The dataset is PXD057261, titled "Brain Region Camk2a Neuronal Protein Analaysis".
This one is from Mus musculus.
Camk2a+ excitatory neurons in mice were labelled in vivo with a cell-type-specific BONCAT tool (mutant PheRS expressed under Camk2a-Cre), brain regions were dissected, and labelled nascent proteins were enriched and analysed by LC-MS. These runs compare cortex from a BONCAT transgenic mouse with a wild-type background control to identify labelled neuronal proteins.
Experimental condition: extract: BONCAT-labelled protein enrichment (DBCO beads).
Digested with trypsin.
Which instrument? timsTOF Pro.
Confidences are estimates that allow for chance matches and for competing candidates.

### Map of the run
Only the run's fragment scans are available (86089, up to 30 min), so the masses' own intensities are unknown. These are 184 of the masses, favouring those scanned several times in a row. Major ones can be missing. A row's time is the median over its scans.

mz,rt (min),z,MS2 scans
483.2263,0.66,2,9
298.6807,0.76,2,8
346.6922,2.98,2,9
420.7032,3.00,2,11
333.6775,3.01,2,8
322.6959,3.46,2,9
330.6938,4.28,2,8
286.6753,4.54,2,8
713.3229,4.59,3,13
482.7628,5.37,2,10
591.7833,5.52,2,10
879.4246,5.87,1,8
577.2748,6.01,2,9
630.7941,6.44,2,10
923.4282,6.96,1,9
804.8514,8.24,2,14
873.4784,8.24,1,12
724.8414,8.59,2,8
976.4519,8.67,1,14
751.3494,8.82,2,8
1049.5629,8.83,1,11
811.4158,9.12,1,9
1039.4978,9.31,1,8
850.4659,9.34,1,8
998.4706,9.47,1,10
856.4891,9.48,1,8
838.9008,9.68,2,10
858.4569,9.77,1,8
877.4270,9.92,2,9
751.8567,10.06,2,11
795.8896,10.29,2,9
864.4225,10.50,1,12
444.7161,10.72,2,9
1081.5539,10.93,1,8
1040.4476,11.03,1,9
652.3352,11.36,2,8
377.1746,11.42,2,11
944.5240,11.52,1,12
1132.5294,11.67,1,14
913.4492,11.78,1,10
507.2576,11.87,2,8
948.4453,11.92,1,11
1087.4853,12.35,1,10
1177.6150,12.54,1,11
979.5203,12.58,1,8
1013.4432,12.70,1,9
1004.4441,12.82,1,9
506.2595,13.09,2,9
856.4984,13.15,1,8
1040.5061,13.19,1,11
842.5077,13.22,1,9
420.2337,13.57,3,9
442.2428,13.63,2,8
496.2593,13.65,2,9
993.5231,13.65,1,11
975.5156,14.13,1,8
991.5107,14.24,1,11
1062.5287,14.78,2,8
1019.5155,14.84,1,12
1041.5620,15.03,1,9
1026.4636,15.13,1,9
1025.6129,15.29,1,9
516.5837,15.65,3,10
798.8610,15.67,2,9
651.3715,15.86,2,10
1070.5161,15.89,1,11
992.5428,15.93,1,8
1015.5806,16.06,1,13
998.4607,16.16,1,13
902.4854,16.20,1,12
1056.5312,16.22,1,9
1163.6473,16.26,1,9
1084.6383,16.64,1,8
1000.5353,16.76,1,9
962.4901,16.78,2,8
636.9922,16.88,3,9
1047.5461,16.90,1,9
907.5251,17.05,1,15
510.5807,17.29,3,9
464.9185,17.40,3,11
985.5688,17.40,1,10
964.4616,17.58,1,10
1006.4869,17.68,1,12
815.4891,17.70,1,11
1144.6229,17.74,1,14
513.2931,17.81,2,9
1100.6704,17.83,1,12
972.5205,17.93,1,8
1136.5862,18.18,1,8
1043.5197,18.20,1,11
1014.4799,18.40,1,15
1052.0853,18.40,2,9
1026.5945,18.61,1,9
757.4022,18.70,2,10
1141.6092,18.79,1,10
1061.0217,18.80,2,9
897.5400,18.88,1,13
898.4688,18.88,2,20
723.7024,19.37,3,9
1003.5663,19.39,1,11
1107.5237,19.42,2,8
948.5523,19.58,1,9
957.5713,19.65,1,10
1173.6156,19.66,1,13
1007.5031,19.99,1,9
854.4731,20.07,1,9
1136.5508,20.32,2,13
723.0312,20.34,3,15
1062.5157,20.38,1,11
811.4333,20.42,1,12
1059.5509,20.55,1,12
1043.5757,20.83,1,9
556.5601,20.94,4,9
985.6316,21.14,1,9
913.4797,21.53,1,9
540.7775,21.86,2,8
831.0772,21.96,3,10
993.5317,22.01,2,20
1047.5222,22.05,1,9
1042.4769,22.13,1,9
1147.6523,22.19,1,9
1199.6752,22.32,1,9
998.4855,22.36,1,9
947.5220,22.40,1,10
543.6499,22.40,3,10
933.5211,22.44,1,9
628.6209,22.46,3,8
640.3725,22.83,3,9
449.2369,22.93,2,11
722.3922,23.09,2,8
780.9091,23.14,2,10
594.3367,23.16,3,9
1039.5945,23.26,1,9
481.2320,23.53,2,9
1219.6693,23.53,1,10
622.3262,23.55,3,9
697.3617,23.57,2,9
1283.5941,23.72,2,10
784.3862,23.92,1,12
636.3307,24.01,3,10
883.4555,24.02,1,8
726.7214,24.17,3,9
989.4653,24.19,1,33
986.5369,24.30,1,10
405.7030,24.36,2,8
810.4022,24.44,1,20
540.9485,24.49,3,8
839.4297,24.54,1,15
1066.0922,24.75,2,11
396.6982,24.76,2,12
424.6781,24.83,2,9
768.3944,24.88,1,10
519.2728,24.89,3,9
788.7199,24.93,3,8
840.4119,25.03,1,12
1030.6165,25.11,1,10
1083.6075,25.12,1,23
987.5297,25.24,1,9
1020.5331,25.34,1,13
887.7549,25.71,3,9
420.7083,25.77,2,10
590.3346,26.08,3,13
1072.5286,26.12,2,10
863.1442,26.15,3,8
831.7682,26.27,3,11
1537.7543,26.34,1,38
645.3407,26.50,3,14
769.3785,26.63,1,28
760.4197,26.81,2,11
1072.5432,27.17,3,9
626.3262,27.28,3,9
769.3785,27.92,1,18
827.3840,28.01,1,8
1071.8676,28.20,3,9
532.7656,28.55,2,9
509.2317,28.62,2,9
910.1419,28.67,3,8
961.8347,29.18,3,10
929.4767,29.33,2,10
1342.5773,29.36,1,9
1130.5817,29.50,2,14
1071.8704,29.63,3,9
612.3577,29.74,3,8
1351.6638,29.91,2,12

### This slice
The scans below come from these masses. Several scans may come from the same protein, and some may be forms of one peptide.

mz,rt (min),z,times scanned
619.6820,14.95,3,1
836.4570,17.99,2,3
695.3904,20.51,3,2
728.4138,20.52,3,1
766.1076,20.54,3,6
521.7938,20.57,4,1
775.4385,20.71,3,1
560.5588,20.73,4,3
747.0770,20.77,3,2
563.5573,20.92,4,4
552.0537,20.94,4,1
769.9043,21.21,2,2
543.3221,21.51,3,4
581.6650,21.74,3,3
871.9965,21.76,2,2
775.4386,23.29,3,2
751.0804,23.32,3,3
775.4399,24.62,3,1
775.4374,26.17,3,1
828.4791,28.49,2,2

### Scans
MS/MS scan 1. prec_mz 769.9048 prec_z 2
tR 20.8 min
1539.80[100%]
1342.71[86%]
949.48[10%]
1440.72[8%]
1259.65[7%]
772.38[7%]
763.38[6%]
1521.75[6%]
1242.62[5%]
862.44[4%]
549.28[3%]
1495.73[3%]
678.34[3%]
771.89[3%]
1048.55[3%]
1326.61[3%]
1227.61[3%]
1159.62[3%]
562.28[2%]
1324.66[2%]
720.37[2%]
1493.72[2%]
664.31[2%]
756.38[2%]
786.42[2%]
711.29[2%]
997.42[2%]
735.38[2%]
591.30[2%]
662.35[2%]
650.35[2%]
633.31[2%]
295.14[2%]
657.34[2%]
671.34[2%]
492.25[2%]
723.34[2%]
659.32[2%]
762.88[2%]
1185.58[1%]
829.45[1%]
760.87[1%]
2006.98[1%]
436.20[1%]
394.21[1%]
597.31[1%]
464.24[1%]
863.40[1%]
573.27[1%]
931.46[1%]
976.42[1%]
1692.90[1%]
Peak assignments: nothing assigned
Putative peptide: no confident match

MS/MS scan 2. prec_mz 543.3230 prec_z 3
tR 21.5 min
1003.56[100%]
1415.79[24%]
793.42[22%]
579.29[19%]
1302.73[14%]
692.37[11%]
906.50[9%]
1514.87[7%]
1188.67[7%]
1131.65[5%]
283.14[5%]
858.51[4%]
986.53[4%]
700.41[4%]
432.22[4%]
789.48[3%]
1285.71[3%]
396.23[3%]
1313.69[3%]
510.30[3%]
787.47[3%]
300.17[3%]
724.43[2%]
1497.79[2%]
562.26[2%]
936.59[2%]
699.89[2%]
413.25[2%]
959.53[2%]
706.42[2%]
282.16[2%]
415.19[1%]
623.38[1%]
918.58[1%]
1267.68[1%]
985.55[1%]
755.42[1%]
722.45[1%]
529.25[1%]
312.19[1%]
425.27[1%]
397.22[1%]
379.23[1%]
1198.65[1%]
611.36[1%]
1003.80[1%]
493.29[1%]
Peak assignments:
- 300.17: NGK internal
- 312.19: PIT internal
- 397.22: NGKP internal
- 415.19: y3-NH3
- 432.22: y3
- 562.26: y4-NH3
- 579.29: y4
- 692.37: y5
- 699.89: y12-NH3 2+
- 722.45: b7
- 793.42: y6
- 906.50: y7
- 918.58: b9-H2O
- 936.59: b9
- 985.55: y8-H2O
- 986.53: y8-NH3
- 1003.56: y8
- 1131.65: y9
- 1188.67: y10
- 1302.73: y11
- 1415.79: y12
- 1514.87: y13
Putative peptide: LVINGKPITIFQER, 0.99
Protein: Glyceraldehyde-3-phosphate dehydrogenase (Gapdh, P16858)

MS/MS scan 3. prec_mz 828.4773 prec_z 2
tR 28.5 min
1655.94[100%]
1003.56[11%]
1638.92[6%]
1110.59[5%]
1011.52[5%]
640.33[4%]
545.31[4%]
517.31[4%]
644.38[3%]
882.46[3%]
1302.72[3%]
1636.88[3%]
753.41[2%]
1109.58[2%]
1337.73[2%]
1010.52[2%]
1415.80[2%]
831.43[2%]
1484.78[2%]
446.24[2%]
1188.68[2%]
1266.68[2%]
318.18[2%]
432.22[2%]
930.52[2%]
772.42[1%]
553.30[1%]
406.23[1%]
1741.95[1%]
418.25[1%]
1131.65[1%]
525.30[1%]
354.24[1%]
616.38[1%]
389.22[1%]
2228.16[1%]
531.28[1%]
Peak assignments:
- 354.24: b3
- 432.22: y3
- 525.30: b5
- 1003.56: y8
- 1131.65: y9
- 1188.68: y10
- 1302.72: y11
- 1415.80: y12
- 1655.94: prec
Putative peptide: [+27.9949]-LVINGKPITIFQER, 0.40
Protein: Glyceraldehyde-3-phosphate dehydrogenase (Gapdh, P16858), if the peptide is right

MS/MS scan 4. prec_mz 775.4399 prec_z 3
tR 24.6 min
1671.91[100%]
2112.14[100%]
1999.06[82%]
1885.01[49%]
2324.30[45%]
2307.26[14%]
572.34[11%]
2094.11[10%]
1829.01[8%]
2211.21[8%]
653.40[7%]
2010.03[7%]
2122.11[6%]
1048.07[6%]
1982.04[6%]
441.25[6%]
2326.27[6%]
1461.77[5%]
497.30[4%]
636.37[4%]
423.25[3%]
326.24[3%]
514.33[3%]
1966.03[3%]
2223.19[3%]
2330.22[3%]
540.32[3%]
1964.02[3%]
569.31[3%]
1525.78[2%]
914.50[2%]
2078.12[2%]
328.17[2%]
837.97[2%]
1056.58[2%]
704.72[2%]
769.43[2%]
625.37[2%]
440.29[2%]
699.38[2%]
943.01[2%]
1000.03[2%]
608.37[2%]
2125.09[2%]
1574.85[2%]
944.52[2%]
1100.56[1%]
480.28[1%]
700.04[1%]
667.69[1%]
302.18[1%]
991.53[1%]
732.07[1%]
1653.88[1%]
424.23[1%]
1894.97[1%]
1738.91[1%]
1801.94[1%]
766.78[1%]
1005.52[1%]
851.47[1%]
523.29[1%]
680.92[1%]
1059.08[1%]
Against scan 2, this peptide measures about 696.35 Da heavier. Moved by the same mass: that scan's y10 to 1885.01 (y16 here), y11 to 1999.06 (y17 here), y12 to 2112.14 (y18 here), y13 to 2211.21 (y19 here).
Peak assignments:
- 326.24: b3
- 440.29: b4
- 480.28: b5-NH3
- 497.30: b5
- 572.34: y5
- 636.37: b6-NH3
- 653.40: b6
- 704.72: y18 3+
- 769.43: prec-H2O 3+
- 914.50: y15 2+
- 943.01: y16 2+
- 991.53: y17-NH3 2+
- 1000.03: y17 2+
- 1056.58: y18 2+
- 1100.56: y9
- 1461.77: y12
- 1574.85: y13
- 1671.91: y14
- 1885.01: y16
- 1982.04: y17-NH3
- 1999.06: y17
- 2094.11: y18-H2O
- 2112.14: y18
- 2211.21: y19
- 2324.30: prec
Putative peptide: LVINGK[+27.9949]PITIFQERDPTNIK, 0.90
Protein: Glyceraldehyde-3-phosphate dehydrogenase (Gapdh, P16858)

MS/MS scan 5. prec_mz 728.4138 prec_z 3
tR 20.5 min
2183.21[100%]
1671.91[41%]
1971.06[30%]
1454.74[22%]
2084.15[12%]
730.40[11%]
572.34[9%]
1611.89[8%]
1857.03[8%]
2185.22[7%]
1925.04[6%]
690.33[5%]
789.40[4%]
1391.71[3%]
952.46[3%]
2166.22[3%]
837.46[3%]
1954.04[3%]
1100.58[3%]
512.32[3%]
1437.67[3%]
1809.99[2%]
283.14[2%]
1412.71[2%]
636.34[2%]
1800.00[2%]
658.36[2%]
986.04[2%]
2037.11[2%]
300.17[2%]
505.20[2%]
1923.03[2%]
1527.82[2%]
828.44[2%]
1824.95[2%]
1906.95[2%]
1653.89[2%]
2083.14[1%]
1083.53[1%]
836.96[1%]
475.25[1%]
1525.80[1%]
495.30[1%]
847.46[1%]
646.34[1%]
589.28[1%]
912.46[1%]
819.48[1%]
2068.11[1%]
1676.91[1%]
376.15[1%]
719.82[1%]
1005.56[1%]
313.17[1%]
Against scan 4, this peptide measures about 141.08 Da lighter. The peaks in common include that scan's y5 and y14. Shifted by that mass, divided by the ion's charge: scan 4's b6 to 512.32 (b5 here), y18 to 1971.06 (y17 here), y18 2+ to 986.04 (y17 2+ here).
Peak assignments:
- 300.17: NGK internal
- 495.30: b5-NH3
- 512.32: b5
- 572.34: y5
- 986.04: y17 2+
- 1083.53: y9-NH3
- 1611.89: b14
- 1653.89: y14-H2O
- 1671.91: y14
- 1800.00: y15
- 1809.99: b16
- 1857.03: y16
- 1954.04: y17-NH3
- 1971.06: y17
- 2037.11: b18
- 2084.15: y18
- 2183.21: prec
Putative peptide: VINGKPITIFQERDPTNIK, 0.99
Protein: Glyceraldehyde-3-phosphate dehydrogenase (Gapdh, P16858)

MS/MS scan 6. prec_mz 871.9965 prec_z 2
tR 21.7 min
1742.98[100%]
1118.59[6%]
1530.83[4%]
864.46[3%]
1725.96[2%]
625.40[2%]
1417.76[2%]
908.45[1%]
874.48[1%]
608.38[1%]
Relative to scan 2, this peptide measures about 115.03 Da heavier. Moved by the same mass: scan 2's y6 to 908.45 (y7 here), y8 to 1118.59 (y9 here), y11 to 1417.76 (y12 here), y12 to 1530.83 (y13 here).
Peak assignments:
- 608.38: b6-NH3
- 625.40: b6
- 908.45: y7
- 1118.59: y9
- 1417.76: y12
- 1530.83: y13
- 1742.98: prec
Putative peptide: LVINGKPITIFQERD, 0.90
Protein: Glyceraldehyde-3-phosphate dehydrogenase (Gapdh, P16858)

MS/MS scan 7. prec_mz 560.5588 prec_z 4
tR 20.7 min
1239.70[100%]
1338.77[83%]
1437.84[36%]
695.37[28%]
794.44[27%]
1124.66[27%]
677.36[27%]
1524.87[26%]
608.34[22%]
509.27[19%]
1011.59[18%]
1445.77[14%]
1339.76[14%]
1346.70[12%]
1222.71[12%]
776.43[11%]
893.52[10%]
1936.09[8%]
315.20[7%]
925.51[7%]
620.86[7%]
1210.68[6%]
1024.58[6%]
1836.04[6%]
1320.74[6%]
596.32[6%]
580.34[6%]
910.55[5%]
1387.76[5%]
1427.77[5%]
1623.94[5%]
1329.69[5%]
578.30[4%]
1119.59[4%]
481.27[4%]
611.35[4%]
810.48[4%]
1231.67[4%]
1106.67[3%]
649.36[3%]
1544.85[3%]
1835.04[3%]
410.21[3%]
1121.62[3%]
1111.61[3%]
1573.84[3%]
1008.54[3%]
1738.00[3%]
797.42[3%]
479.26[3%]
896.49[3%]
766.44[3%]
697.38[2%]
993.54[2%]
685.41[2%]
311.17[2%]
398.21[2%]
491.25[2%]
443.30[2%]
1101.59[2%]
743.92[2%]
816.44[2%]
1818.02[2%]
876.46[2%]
Peak assignments: nothing assigned
Putative peptide: unidentified

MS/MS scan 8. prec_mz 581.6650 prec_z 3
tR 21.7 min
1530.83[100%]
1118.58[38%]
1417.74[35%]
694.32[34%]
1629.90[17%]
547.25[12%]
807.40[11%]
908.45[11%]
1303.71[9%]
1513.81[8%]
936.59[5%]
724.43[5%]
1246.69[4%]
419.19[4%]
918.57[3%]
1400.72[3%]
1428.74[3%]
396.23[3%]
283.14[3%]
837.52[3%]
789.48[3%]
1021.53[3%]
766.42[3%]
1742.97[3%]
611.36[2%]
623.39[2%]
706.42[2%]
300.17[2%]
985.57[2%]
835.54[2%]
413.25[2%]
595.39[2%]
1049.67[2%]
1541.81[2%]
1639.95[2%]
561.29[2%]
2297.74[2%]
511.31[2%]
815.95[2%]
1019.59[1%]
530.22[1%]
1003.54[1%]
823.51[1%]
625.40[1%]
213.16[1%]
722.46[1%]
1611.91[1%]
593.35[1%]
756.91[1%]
Same neutral mass as scan 6, in a different charge state and at about the same time. The peaks in common include that scan's b6, y7, y9, y12 and y13.
Peak assignments:
- 213.16: b2
- 300.17: NGK internal
- 413.25: INGK internal
- 419.19: y3
- 530.22: y4-NH3
- 547.25: y4
- 625.40: b6
- 694.32: y5
- 722.46: b7
- 756.91: y13-H2O 2+
- 807.40: y6
- 835.54: b8
- 908.45: y7
- 918.57: b9-H2O
- 936.59: b9
- 1021.53: y8
- 1049.67: b10
- 1118.58: y9
- 1303.71: y11
- 1400.72: y12-NH3
- 1417.74: y12
- 1513.81: y13-NH3
- 1530.83: y13
- 1629.90: y14
Putative peptide: LVINGKPITIFQERD, 0.99
Protein: Glyceraldehyde-3-phosphate dehydrogenase (Gapdh, P16858)

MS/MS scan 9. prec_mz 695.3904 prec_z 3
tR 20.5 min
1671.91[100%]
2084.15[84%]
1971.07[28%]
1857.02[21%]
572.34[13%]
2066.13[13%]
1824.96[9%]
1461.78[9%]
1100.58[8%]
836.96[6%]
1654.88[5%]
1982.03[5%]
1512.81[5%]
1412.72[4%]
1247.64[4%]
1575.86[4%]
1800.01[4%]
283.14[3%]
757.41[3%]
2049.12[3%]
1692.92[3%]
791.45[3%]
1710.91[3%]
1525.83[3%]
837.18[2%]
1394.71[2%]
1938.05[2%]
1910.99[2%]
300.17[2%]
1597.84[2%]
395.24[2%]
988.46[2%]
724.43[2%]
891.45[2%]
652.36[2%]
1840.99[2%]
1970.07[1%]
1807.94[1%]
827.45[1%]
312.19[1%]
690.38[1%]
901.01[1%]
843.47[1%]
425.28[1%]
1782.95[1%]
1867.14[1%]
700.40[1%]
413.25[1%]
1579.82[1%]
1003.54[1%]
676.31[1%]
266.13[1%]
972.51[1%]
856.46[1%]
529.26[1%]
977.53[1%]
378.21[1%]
Relative to scan 5, the neutral mass is about 99.07 Da lighter. Recurring here: that scan's y5, y14, y15, y16 and y17. Shifted by that mass: that scan's b5 to 413.25 (b4 here), b14 to 1512.81 (b13 here), b16 to 1710.91 (b15 here), b18 to 1938.05 (b17 here).
Peak assignments:
- 300.17: NGK internal
- 312.19: PIT internal
- 395.24: b4-H2O
- 413.25: b4
- 425.28: PITI internal
- 572.34: y5
- 690.38: b12-H2O 2+
- 700.40: PITIFQ internal
- 724.43: b7
- 827.45: y14-H2O 2+
- 843.47: y7
- 972.51: y8
- 977.53: y17-NH3 2+
- 1100.58: y9
- 1247.64: y10
- 1461.78: y12
- 1512.81: b13
- 1654.88: y14-NH3
- 1671.91: y14
- 1692.92: b15-H2O
- 1710.91: b15
- 1782.95: y15-NH3
- 1800.01: y15
- 1807.94: b16-NH3
- 1824.96: b16
- 1857.02: y16
- 1938.05: b17
- 1971.07: y17
- 2084.15: prec
Putative peptide: INGKPITIFQERDPTNIK, 0.99
Protein: Glyceraldehyde-3-phosphate dehydrogenase (Gapdh, P16858)

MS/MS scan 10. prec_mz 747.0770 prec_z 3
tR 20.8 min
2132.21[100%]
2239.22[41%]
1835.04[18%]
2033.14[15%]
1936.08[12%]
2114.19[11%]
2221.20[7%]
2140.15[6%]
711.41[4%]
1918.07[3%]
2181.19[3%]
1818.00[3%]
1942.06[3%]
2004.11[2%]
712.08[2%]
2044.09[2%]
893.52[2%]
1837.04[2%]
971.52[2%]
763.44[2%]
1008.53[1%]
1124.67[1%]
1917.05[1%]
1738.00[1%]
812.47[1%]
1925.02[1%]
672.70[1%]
Peak assignments:
- 893.52: b9
- 971.52: y17 2+
- 1008.53: b10
- 1925.02: y17-NH3
- 1942.06: y17
- 2140.15: y19
- 2239.22: prec
Putative peptide: VPTPNVSVVDLTC[+57.0215]RLEKP[+15.9949]AK, 0.30
Protein: Glyceraldehyde-3-phosphate dehydrogenase (Gapdh, P16858), if the peptide is right

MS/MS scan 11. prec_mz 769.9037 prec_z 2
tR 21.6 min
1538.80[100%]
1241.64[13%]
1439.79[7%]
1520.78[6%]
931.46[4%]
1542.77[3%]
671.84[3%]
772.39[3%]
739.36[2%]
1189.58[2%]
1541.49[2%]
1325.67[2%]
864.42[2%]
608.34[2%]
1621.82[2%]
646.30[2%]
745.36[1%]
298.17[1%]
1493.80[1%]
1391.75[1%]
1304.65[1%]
Peak assignments:
- 298.17: b3
- 608.34: b6
- 646.30: y5
- 671.84: y12 2+
- 745.36: y6
- 931.46: y8
- 1241.64: y11
- 1325.67: y12-NH3
- 1538.80: prec
Putative peptide: VPTPNVSVVD[-18.0106]LTC[+57.0215]R, 0.20; else VPTPNVSVVDLT[-18.0106]C[+57.0215]R, 0.20
Localization is not certain.
Protein: Glyceraldehyde-3-phosphate dehydrogenase (Gapdh, P16858) (or a close relative), if the peptide is right

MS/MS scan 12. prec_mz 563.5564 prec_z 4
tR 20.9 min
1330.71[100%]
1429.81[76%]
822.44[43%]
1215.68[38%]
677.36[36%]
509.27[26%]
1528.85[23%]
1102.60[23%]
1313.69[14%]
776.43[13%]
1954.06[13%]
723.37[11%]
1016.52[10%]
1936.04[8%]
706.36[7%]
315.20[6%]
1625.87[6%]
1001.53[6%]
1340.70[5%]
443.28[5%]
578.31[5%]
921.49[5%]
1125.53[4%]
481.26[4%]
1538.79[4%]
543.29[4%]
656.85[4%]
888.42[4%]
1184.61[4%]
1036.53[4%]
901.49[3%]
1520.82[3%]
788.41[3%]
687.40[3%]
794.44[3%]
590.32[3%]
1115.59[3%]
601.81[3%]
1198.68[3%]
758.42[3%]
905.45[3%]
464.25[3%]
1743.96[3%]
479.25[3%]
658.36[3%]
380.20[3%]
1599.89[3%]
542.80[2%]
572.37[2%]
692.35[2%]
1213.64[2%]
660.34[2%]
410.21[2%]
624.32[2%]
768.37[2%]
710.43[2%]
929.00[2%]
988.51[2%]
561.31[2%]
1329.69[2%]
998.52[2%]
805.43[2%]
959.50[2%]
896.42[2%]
Peak assignments: nothing assigned
Putative peptide: no reliable match

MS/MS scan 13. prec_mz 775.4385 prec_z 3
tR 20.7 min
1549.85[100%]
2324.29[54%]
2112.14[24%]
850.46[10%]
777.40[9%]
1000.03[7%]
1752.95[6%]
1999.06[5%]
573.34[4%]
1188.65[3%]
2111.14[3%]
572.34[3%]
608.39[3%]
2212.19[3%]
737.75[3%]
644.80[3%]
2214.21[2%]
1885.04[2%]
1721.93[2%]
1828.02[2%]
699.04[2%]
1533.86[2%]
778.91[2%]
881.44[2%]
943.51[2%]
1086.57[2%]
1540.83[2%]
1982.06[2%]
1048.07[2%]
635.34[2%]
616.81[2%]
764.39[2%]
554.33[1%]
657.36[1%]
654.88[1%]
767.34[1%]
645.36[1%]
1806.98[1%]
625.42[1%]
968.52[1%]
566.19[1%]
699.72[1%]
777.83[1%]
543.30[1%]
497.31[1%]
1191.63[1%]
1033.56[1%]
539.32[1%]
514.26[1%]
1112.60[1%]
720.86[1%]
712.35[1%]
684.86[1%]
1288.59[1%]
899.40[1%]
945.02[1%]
Peak assignments:
- 497.31: b5
- 554.33: y5-H2O
- 572.34: y5
- 608.39: b6-NH3
- 850.46: y14 2+
- 1000.03: y17 2+
- 1048.07: y18-NH3 2+
- 1752.95: b15
- 1828.02: y15
- 1885.04: y16
- 1982.06: y17-NH3
- 1999.06: y17
- 2112.14: y18
- 2324.29: prec
Putative peptide: LVINGKPIT[+27.9949]IFQERDPTNIK, 0.35
Protein: Glyceraldehyde-3-phosphate dehydrogenase (Gapdh, P16858), if the peptide is right

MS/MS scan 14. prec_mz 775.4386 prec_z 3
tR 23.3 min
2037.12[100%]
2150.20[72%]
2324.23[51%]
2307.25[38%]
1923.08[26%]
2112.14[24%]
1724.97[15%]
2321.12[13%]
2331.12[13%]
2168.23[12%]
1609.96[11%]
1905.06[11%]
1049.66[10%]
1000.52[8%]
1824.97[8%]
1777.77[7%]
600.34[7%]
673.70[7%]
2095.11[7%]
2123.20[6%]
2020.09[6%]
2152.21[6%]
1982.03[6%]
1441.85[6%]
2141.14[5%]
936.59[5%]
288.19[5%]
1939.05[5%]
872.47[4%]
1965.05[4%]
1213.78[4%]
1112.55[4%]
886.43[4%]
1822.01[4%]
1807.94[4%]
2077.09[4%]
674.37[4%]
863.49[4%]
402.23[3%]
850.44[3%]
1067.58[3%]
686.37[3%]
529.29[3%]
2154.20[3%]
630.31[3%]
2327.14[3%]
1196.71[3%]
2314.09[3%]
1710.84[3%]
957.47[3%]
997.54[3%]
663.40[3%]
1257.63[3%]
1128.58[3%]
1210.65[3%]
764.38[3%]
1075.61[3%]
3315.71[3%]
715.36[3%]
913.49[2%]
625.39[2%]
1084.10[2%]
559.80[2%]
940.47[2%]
Peak assignments: nothing assigned
Putative peptide: unidentified

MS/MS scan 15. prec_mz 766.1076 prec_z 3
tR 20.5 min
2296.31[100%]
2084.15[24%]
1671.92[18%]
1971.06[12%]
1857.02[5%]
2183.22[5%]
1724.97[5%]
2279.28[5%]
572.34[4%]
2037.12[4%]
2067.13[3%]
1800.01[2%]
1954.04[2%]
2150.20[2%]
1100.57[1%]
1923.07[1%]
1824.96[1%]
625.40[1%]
Compared with scan 4, this peptide measures about 28.00 Da lighter. The peaks in common include scan 4's y5, y9 and y14. Moved by the same mass: that scan's b6 to 625.40, y16 to 1857.02, y17 to 1971.06, y18 to 2084.15, y19 to 2183.22.
Peak assignments:
- 572.34: y5
- 625.40: b6
- 1100.57: y9
- 1671.92: y14
- 1724.97: b15
- 1800.01: y15
- 1857.02: y16
- 1923.07: b17
- 1954.04: y17-NH3
- 1971.06: y17
- 2037.12: b18
- 2067.13: y18-NH3
- 2084.15: y18
- 2150.20: b19
- 2183.22: y19
- 2296.31: prec
Putative peptide: LVINGKPITIFQERDPTNIK, 0.99
Protein: Glyceraldehyde-3-phosphate dehydrogenase (Gapdh, P16858)

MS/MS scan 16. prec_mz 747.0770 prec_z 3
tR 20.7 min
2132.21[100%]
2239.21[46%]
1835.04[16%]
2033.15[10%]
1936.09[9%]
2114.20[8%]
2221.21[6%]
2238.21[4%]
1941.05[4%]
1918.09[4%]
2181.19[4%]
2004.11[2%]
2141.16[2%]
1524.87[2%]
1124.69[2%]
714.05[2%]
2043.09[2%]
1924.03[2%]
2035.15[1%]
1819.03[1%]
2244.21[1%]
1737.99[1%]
Peak assignments:
- 714.05: y19 3+
- 1924.03: y17-H2O
- 2043.09: y18
- 2239.21: prec
Putative peptide: VPTP[+15.9949]NVSVVDLTC[+57.0215]RLEKPAK, 0.15; else VPTPNVSVVDLTC[+57.0215]RLEKP[+15.9949]AK, 0.15; else VP[+15.9949]TPNVSVVDLTC[+57.0215]RLEKPAK, 0.05
Localization is not certain.
Protein: Glyceraldehyde-3-phosphate dehydrogenase (Gapdh, P16858), if the peptide is right

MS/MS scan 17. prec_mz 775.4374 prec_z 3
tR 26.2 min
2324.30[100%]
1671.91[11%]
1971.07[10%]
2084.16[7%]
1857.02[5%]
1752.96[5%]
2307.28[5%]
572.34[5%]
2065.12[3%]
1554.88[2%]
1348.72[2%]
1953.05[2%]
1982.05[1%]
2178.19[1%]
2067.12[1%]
Peak assignments:
- 572.34: y5
- 1671.91: y14
- 1752.96: b15
- 1857.02: y16
- 1953.05: y17-H2O
- 1971.07: y17
- 2065.12: b18
- 2067.12: y18-NH3
- 2084.16: y18
- 2178.19: b19
- 2324.30: prec
Putative peptide: [+27.9949]-LVINGKPITIFQERDPTNIK, 0.40
Protein: Glyceraldehyde-3-phosphate dehydrogenase (Gapdh, P16858), if the peptide is right

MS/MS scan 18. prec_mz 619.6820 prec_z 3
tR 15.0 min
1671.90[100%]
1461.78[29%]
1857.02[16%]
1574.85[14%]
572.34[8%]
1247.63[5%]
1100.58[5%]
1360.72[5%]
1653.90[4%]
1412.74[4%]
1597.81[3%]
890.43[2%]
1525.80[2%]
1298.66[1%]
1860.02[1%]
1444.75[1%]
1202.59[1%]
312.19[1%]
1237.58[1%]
Relative to scan 9, the neutral mass is about 227.13 Da lighter. Recurring here: scan 9's y5, y9, y10, y12 and y14. Moved by the same mass: that scan's b16 to 1597.81 (b14 here).
Peak assignments:
- 312.19: PIT internal
- 572.34: y5
- 1100.58: y9
- 1247.63: y10
- 1360.72: y11
- 1444.75: y12-NH3
- 1461.78: y12
- 1574.85: y13
- 1597.81: b14
- 1653.90: y14-H2O
- 1671.90: y14
- 1857.02: prec
Putative peptide: GKPITIFQERDPTNIK, 0.99
Protein: Glyceraldehyde-3-phosphate dehydrogenase (Gapdh, P16858)

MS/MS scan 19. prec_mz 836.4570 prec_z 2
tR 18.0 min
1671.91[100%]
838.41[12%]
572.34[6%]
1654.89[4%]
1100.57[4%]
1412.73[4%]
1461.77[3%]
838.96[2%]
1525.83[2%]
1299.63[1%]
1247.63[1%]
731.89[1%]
Compared with scan 9, this peptide measures about 412.25 Da lighter. The peaks in common include that scan's y10 and y12. Shifted by that mass: that scan's b13 to 1100.57 (b9 here), b16 to 1412.73 (b12 here), b17 to 1525.83 (b13 here).
Peak assignments:
- 572.34: b5
- 1100.57: b9
- 1247.63: y10
- 1412.73: b12
- 1461.77: y12
- 1525.83: b13
- 1671.91: prec
Putative peptide: PITIFQERDPTNIK, 0.90
Protein: Glyceraldehyde-3-phosphate dehydrogenase (Gapdh, P16858)

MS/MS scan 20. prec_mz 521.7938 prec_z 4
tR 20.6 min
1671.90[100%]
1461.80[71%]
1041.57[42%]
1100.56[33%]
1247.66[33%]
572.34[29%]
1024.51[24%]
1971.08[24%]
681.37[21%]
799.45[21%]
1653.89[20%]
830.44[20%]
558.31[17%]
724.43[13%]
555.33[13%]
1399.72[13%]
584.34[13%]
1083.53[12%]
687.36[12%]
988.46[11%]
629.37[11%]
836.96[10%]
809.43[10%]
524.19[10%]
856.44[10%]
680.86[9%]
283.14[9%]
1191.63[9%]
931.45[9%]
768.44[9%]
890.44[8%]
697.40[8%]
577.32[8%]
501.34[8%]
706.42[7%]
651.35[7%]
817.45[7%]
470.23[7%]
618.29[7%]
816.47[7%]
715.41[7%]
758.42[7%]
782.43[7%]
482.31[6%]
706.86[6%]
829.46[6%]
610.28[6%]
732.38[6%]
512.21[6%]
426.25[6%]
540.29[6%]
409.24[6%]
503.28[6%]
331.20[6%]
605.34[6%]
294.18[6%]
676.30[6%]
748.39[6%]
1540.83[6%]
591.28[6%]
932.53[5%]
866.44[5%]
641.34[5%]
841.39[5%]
Same neutral mass as scan 9, at another charge and at about the same time. Recurring here: scan 9's b7, y5, y9, y10, y12, y14 and y17.
Peak assignments:
- 470.23: RDPT internal
- 572.34: y5
- 680.86: y11 2+
- 687.36: y6
- 706.42: b7-H2O
- 724.43: b7
- 748.39: b13-NH3 2+
- 1083.53: y9-NH3
- 1100.56: y9
- 1247.66: y10
- 1461.80: y12
- 1653.89: y14-H2O
- 1671.90: y14
- 1971.08: y17
Putative peptide: INGKPITIFQERDPTNIK, 0.90
Protein: Glyceraldehyde-3-phosphate dehydrogenase (Gapdh, P16858)

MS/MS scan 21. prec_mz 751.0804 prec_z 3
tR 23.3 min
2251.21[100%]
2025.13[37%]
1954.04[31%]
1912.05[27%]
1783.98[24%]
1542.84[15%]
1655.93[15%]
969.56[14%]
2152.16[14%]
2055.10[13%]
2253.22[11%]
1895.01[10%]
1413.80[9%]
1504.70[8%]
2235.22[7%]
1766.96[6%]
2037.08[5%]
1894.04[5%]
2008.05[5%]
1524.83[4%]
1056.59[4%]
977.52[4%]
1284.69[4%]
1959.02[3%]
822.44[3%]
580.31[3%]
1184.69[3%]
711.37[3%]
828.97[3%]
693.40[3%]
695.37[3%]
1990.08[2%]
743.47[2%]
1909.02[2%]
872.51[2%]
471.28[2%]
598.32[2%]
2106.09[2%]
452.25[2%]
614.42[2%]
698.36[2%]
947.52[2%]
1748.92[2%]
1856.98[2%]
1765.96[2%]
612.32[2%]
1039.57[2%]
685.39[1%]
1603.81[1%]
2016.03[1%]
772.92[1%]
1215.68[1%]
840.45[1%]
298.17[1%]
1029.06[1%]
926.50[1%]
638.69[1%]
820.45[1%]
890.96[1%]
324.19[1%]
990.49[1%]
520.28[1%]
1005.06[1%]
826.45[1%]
Peak assignments: nothing assigned
Putative peptide: no confident match

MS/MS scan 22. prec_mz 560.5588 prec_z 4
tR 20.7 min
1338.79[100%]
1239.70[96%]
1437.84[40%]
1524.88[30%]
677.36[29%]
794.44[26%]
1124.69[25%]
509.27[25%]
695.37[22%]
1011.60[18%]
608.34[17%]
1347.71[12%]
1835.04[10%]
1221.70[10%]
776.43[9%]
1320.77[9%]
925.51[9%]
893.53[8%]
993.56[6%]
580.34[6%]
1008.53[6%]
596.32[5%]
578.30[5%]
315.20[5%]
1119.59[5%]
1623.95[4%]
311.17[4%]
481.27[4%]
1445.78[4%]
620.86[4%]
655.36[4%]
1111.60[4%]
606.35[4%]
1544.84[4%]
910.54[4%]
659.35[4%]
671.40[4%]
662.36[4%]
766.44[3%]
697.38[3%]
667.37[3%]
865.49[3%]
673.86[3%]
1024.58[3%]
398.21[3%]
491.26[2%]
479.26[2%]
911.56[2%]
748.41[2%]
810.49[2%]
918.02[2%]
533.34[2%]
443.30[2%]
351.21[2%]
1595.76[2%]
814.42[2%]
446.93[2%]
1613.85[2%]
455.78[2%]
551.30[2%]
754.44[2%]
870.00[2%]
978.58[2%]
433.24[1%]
Peak assignments: nothing assigned
Putative peptide: no reliable match

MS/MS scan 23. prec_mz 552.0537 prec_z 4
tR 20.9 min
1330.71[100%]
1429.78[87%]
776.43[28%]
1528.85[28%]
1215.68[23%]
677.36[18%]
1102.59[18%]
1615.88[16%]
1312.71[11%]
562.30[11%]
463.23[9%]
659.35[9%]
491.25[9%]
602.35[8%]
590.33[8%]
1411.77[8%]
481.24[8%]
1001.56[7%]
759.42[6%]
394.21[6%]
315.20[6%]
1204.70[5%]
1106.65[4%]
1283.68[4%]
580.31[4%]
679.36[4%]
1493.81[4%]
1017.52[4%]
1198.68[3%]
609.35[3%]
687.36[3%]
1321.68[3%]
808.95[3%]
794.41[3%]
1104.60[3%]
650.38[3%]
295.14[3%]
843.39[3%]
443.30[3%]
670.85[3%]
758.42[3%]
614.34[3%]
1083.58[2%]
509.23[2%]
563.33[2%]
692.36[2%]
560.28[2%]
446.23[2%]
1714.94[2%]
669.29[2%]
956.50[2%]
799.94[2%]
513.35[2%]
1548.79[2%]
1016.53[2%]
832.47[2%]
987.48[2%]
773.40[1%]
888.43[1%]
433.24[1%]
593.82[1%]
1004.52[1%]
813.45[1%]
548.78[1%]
Peak assignments:
- 295.14: T[-18.0106]PN internal
- 315.20: y3
- 394.21: T[-18.0106]PNV internal
- 443.30: y4
- 491.25: b5
- 590.33: b6
- 659.35: b7-H2O
- 677.36: b7
- 758.42: b8-H2O
- 759.42: b8-NH3
- 776.43: b8
- 799.94: y14-NH3 2+
- 1001.56: y8
- 1102.59: y9
- 1198.68: y10-NH3
- 1215.68: y10
- 1312.71: y11-H2O
- 1330.71: y11
- 1411.77: y12-H2O
- 1429.78: y12
- 1528.85: y13
- 1615.88: y14
- 1714.94: y15
Putative peptide: VPT[-18.0106]PNVSVVDLTC[+57.0215]RLEKPAK, 0.80
Protein: Glyceraldehyde-3-phosphate dehydrogenase (Gapdh, P16858), if the peptide is right

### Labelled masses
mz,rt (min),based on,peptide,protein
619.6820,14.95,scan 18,GKPITIFQERDPTNIK,Gapdh
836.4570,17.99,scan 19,PITIFQERDPTNIK,Gapdh
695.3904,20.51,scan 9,INGKPITIFQERDPTNIK,Gapdh
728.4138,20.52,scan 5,VINGKPITIFQERDPTNIK,Gapdh
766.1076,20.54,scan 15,LVINGKPITIFQERDPTNIK,Gapdh
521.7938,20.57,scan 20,INGKPITIFQERDPTNIK,Gapdh
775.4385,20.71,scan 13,LVINGKPIT[+27.9949]IFQERDPTNIK (only a guess),"Gapdh, if the peptide is right"
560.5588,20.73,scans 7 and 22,unassigned,-
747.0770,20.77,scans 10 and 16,VPTPNVSVVDLTC[+57.0215]RLEKP[+15.9949]AK (only a guess),"Gapdh, if the peptide is right"
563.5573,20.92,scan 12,unassigned,-
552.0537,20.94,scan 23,VPT[-18.0106]PNVSVVDLTC[+57.0215]RLEKPAK (uncertain),"Gapdh, if the peptide is right"
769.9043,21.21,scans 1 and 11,VPTPNVSVVD[-18.0106]LTC[+57.0215]R (only a guess),"Gapdh (or a close relative), if the peptide is right"
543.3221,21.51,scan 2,LVINGKPITIFQER,Gapdh
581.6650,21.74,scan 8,LVINGKPITIFQERD,Gapdh
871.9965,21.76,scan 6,LVINGKPITIFQERD,Gapdh
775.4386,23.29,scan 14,unassigned,-
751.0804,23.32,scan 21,unassigned,-
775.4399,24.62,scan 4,LVINGK[+27.9949]PITIFQERDPTNIK,Gapdh
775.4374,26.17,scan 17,[+27.9949]-LVINGKPITIFQERDPTNIK (only a guess),"Gapdh, if the peptide is right"
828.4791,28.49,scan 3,[+27.9949]-LVINGKPITIFQER (only a guess),"Gapdh, if the peptide is right"

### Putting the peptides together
- Scans 2, 4, 5, 6, 8, 9, 15, 18, 19 and 20: 7 peptides of Glyceraldehyde-3-phosphate dehydrogenase (Gapdh, P16858). These scans cover residues 65-84 of its 333 residues. Scans 3, 10, 11, 13, 16, 17 and 23 may belong here too.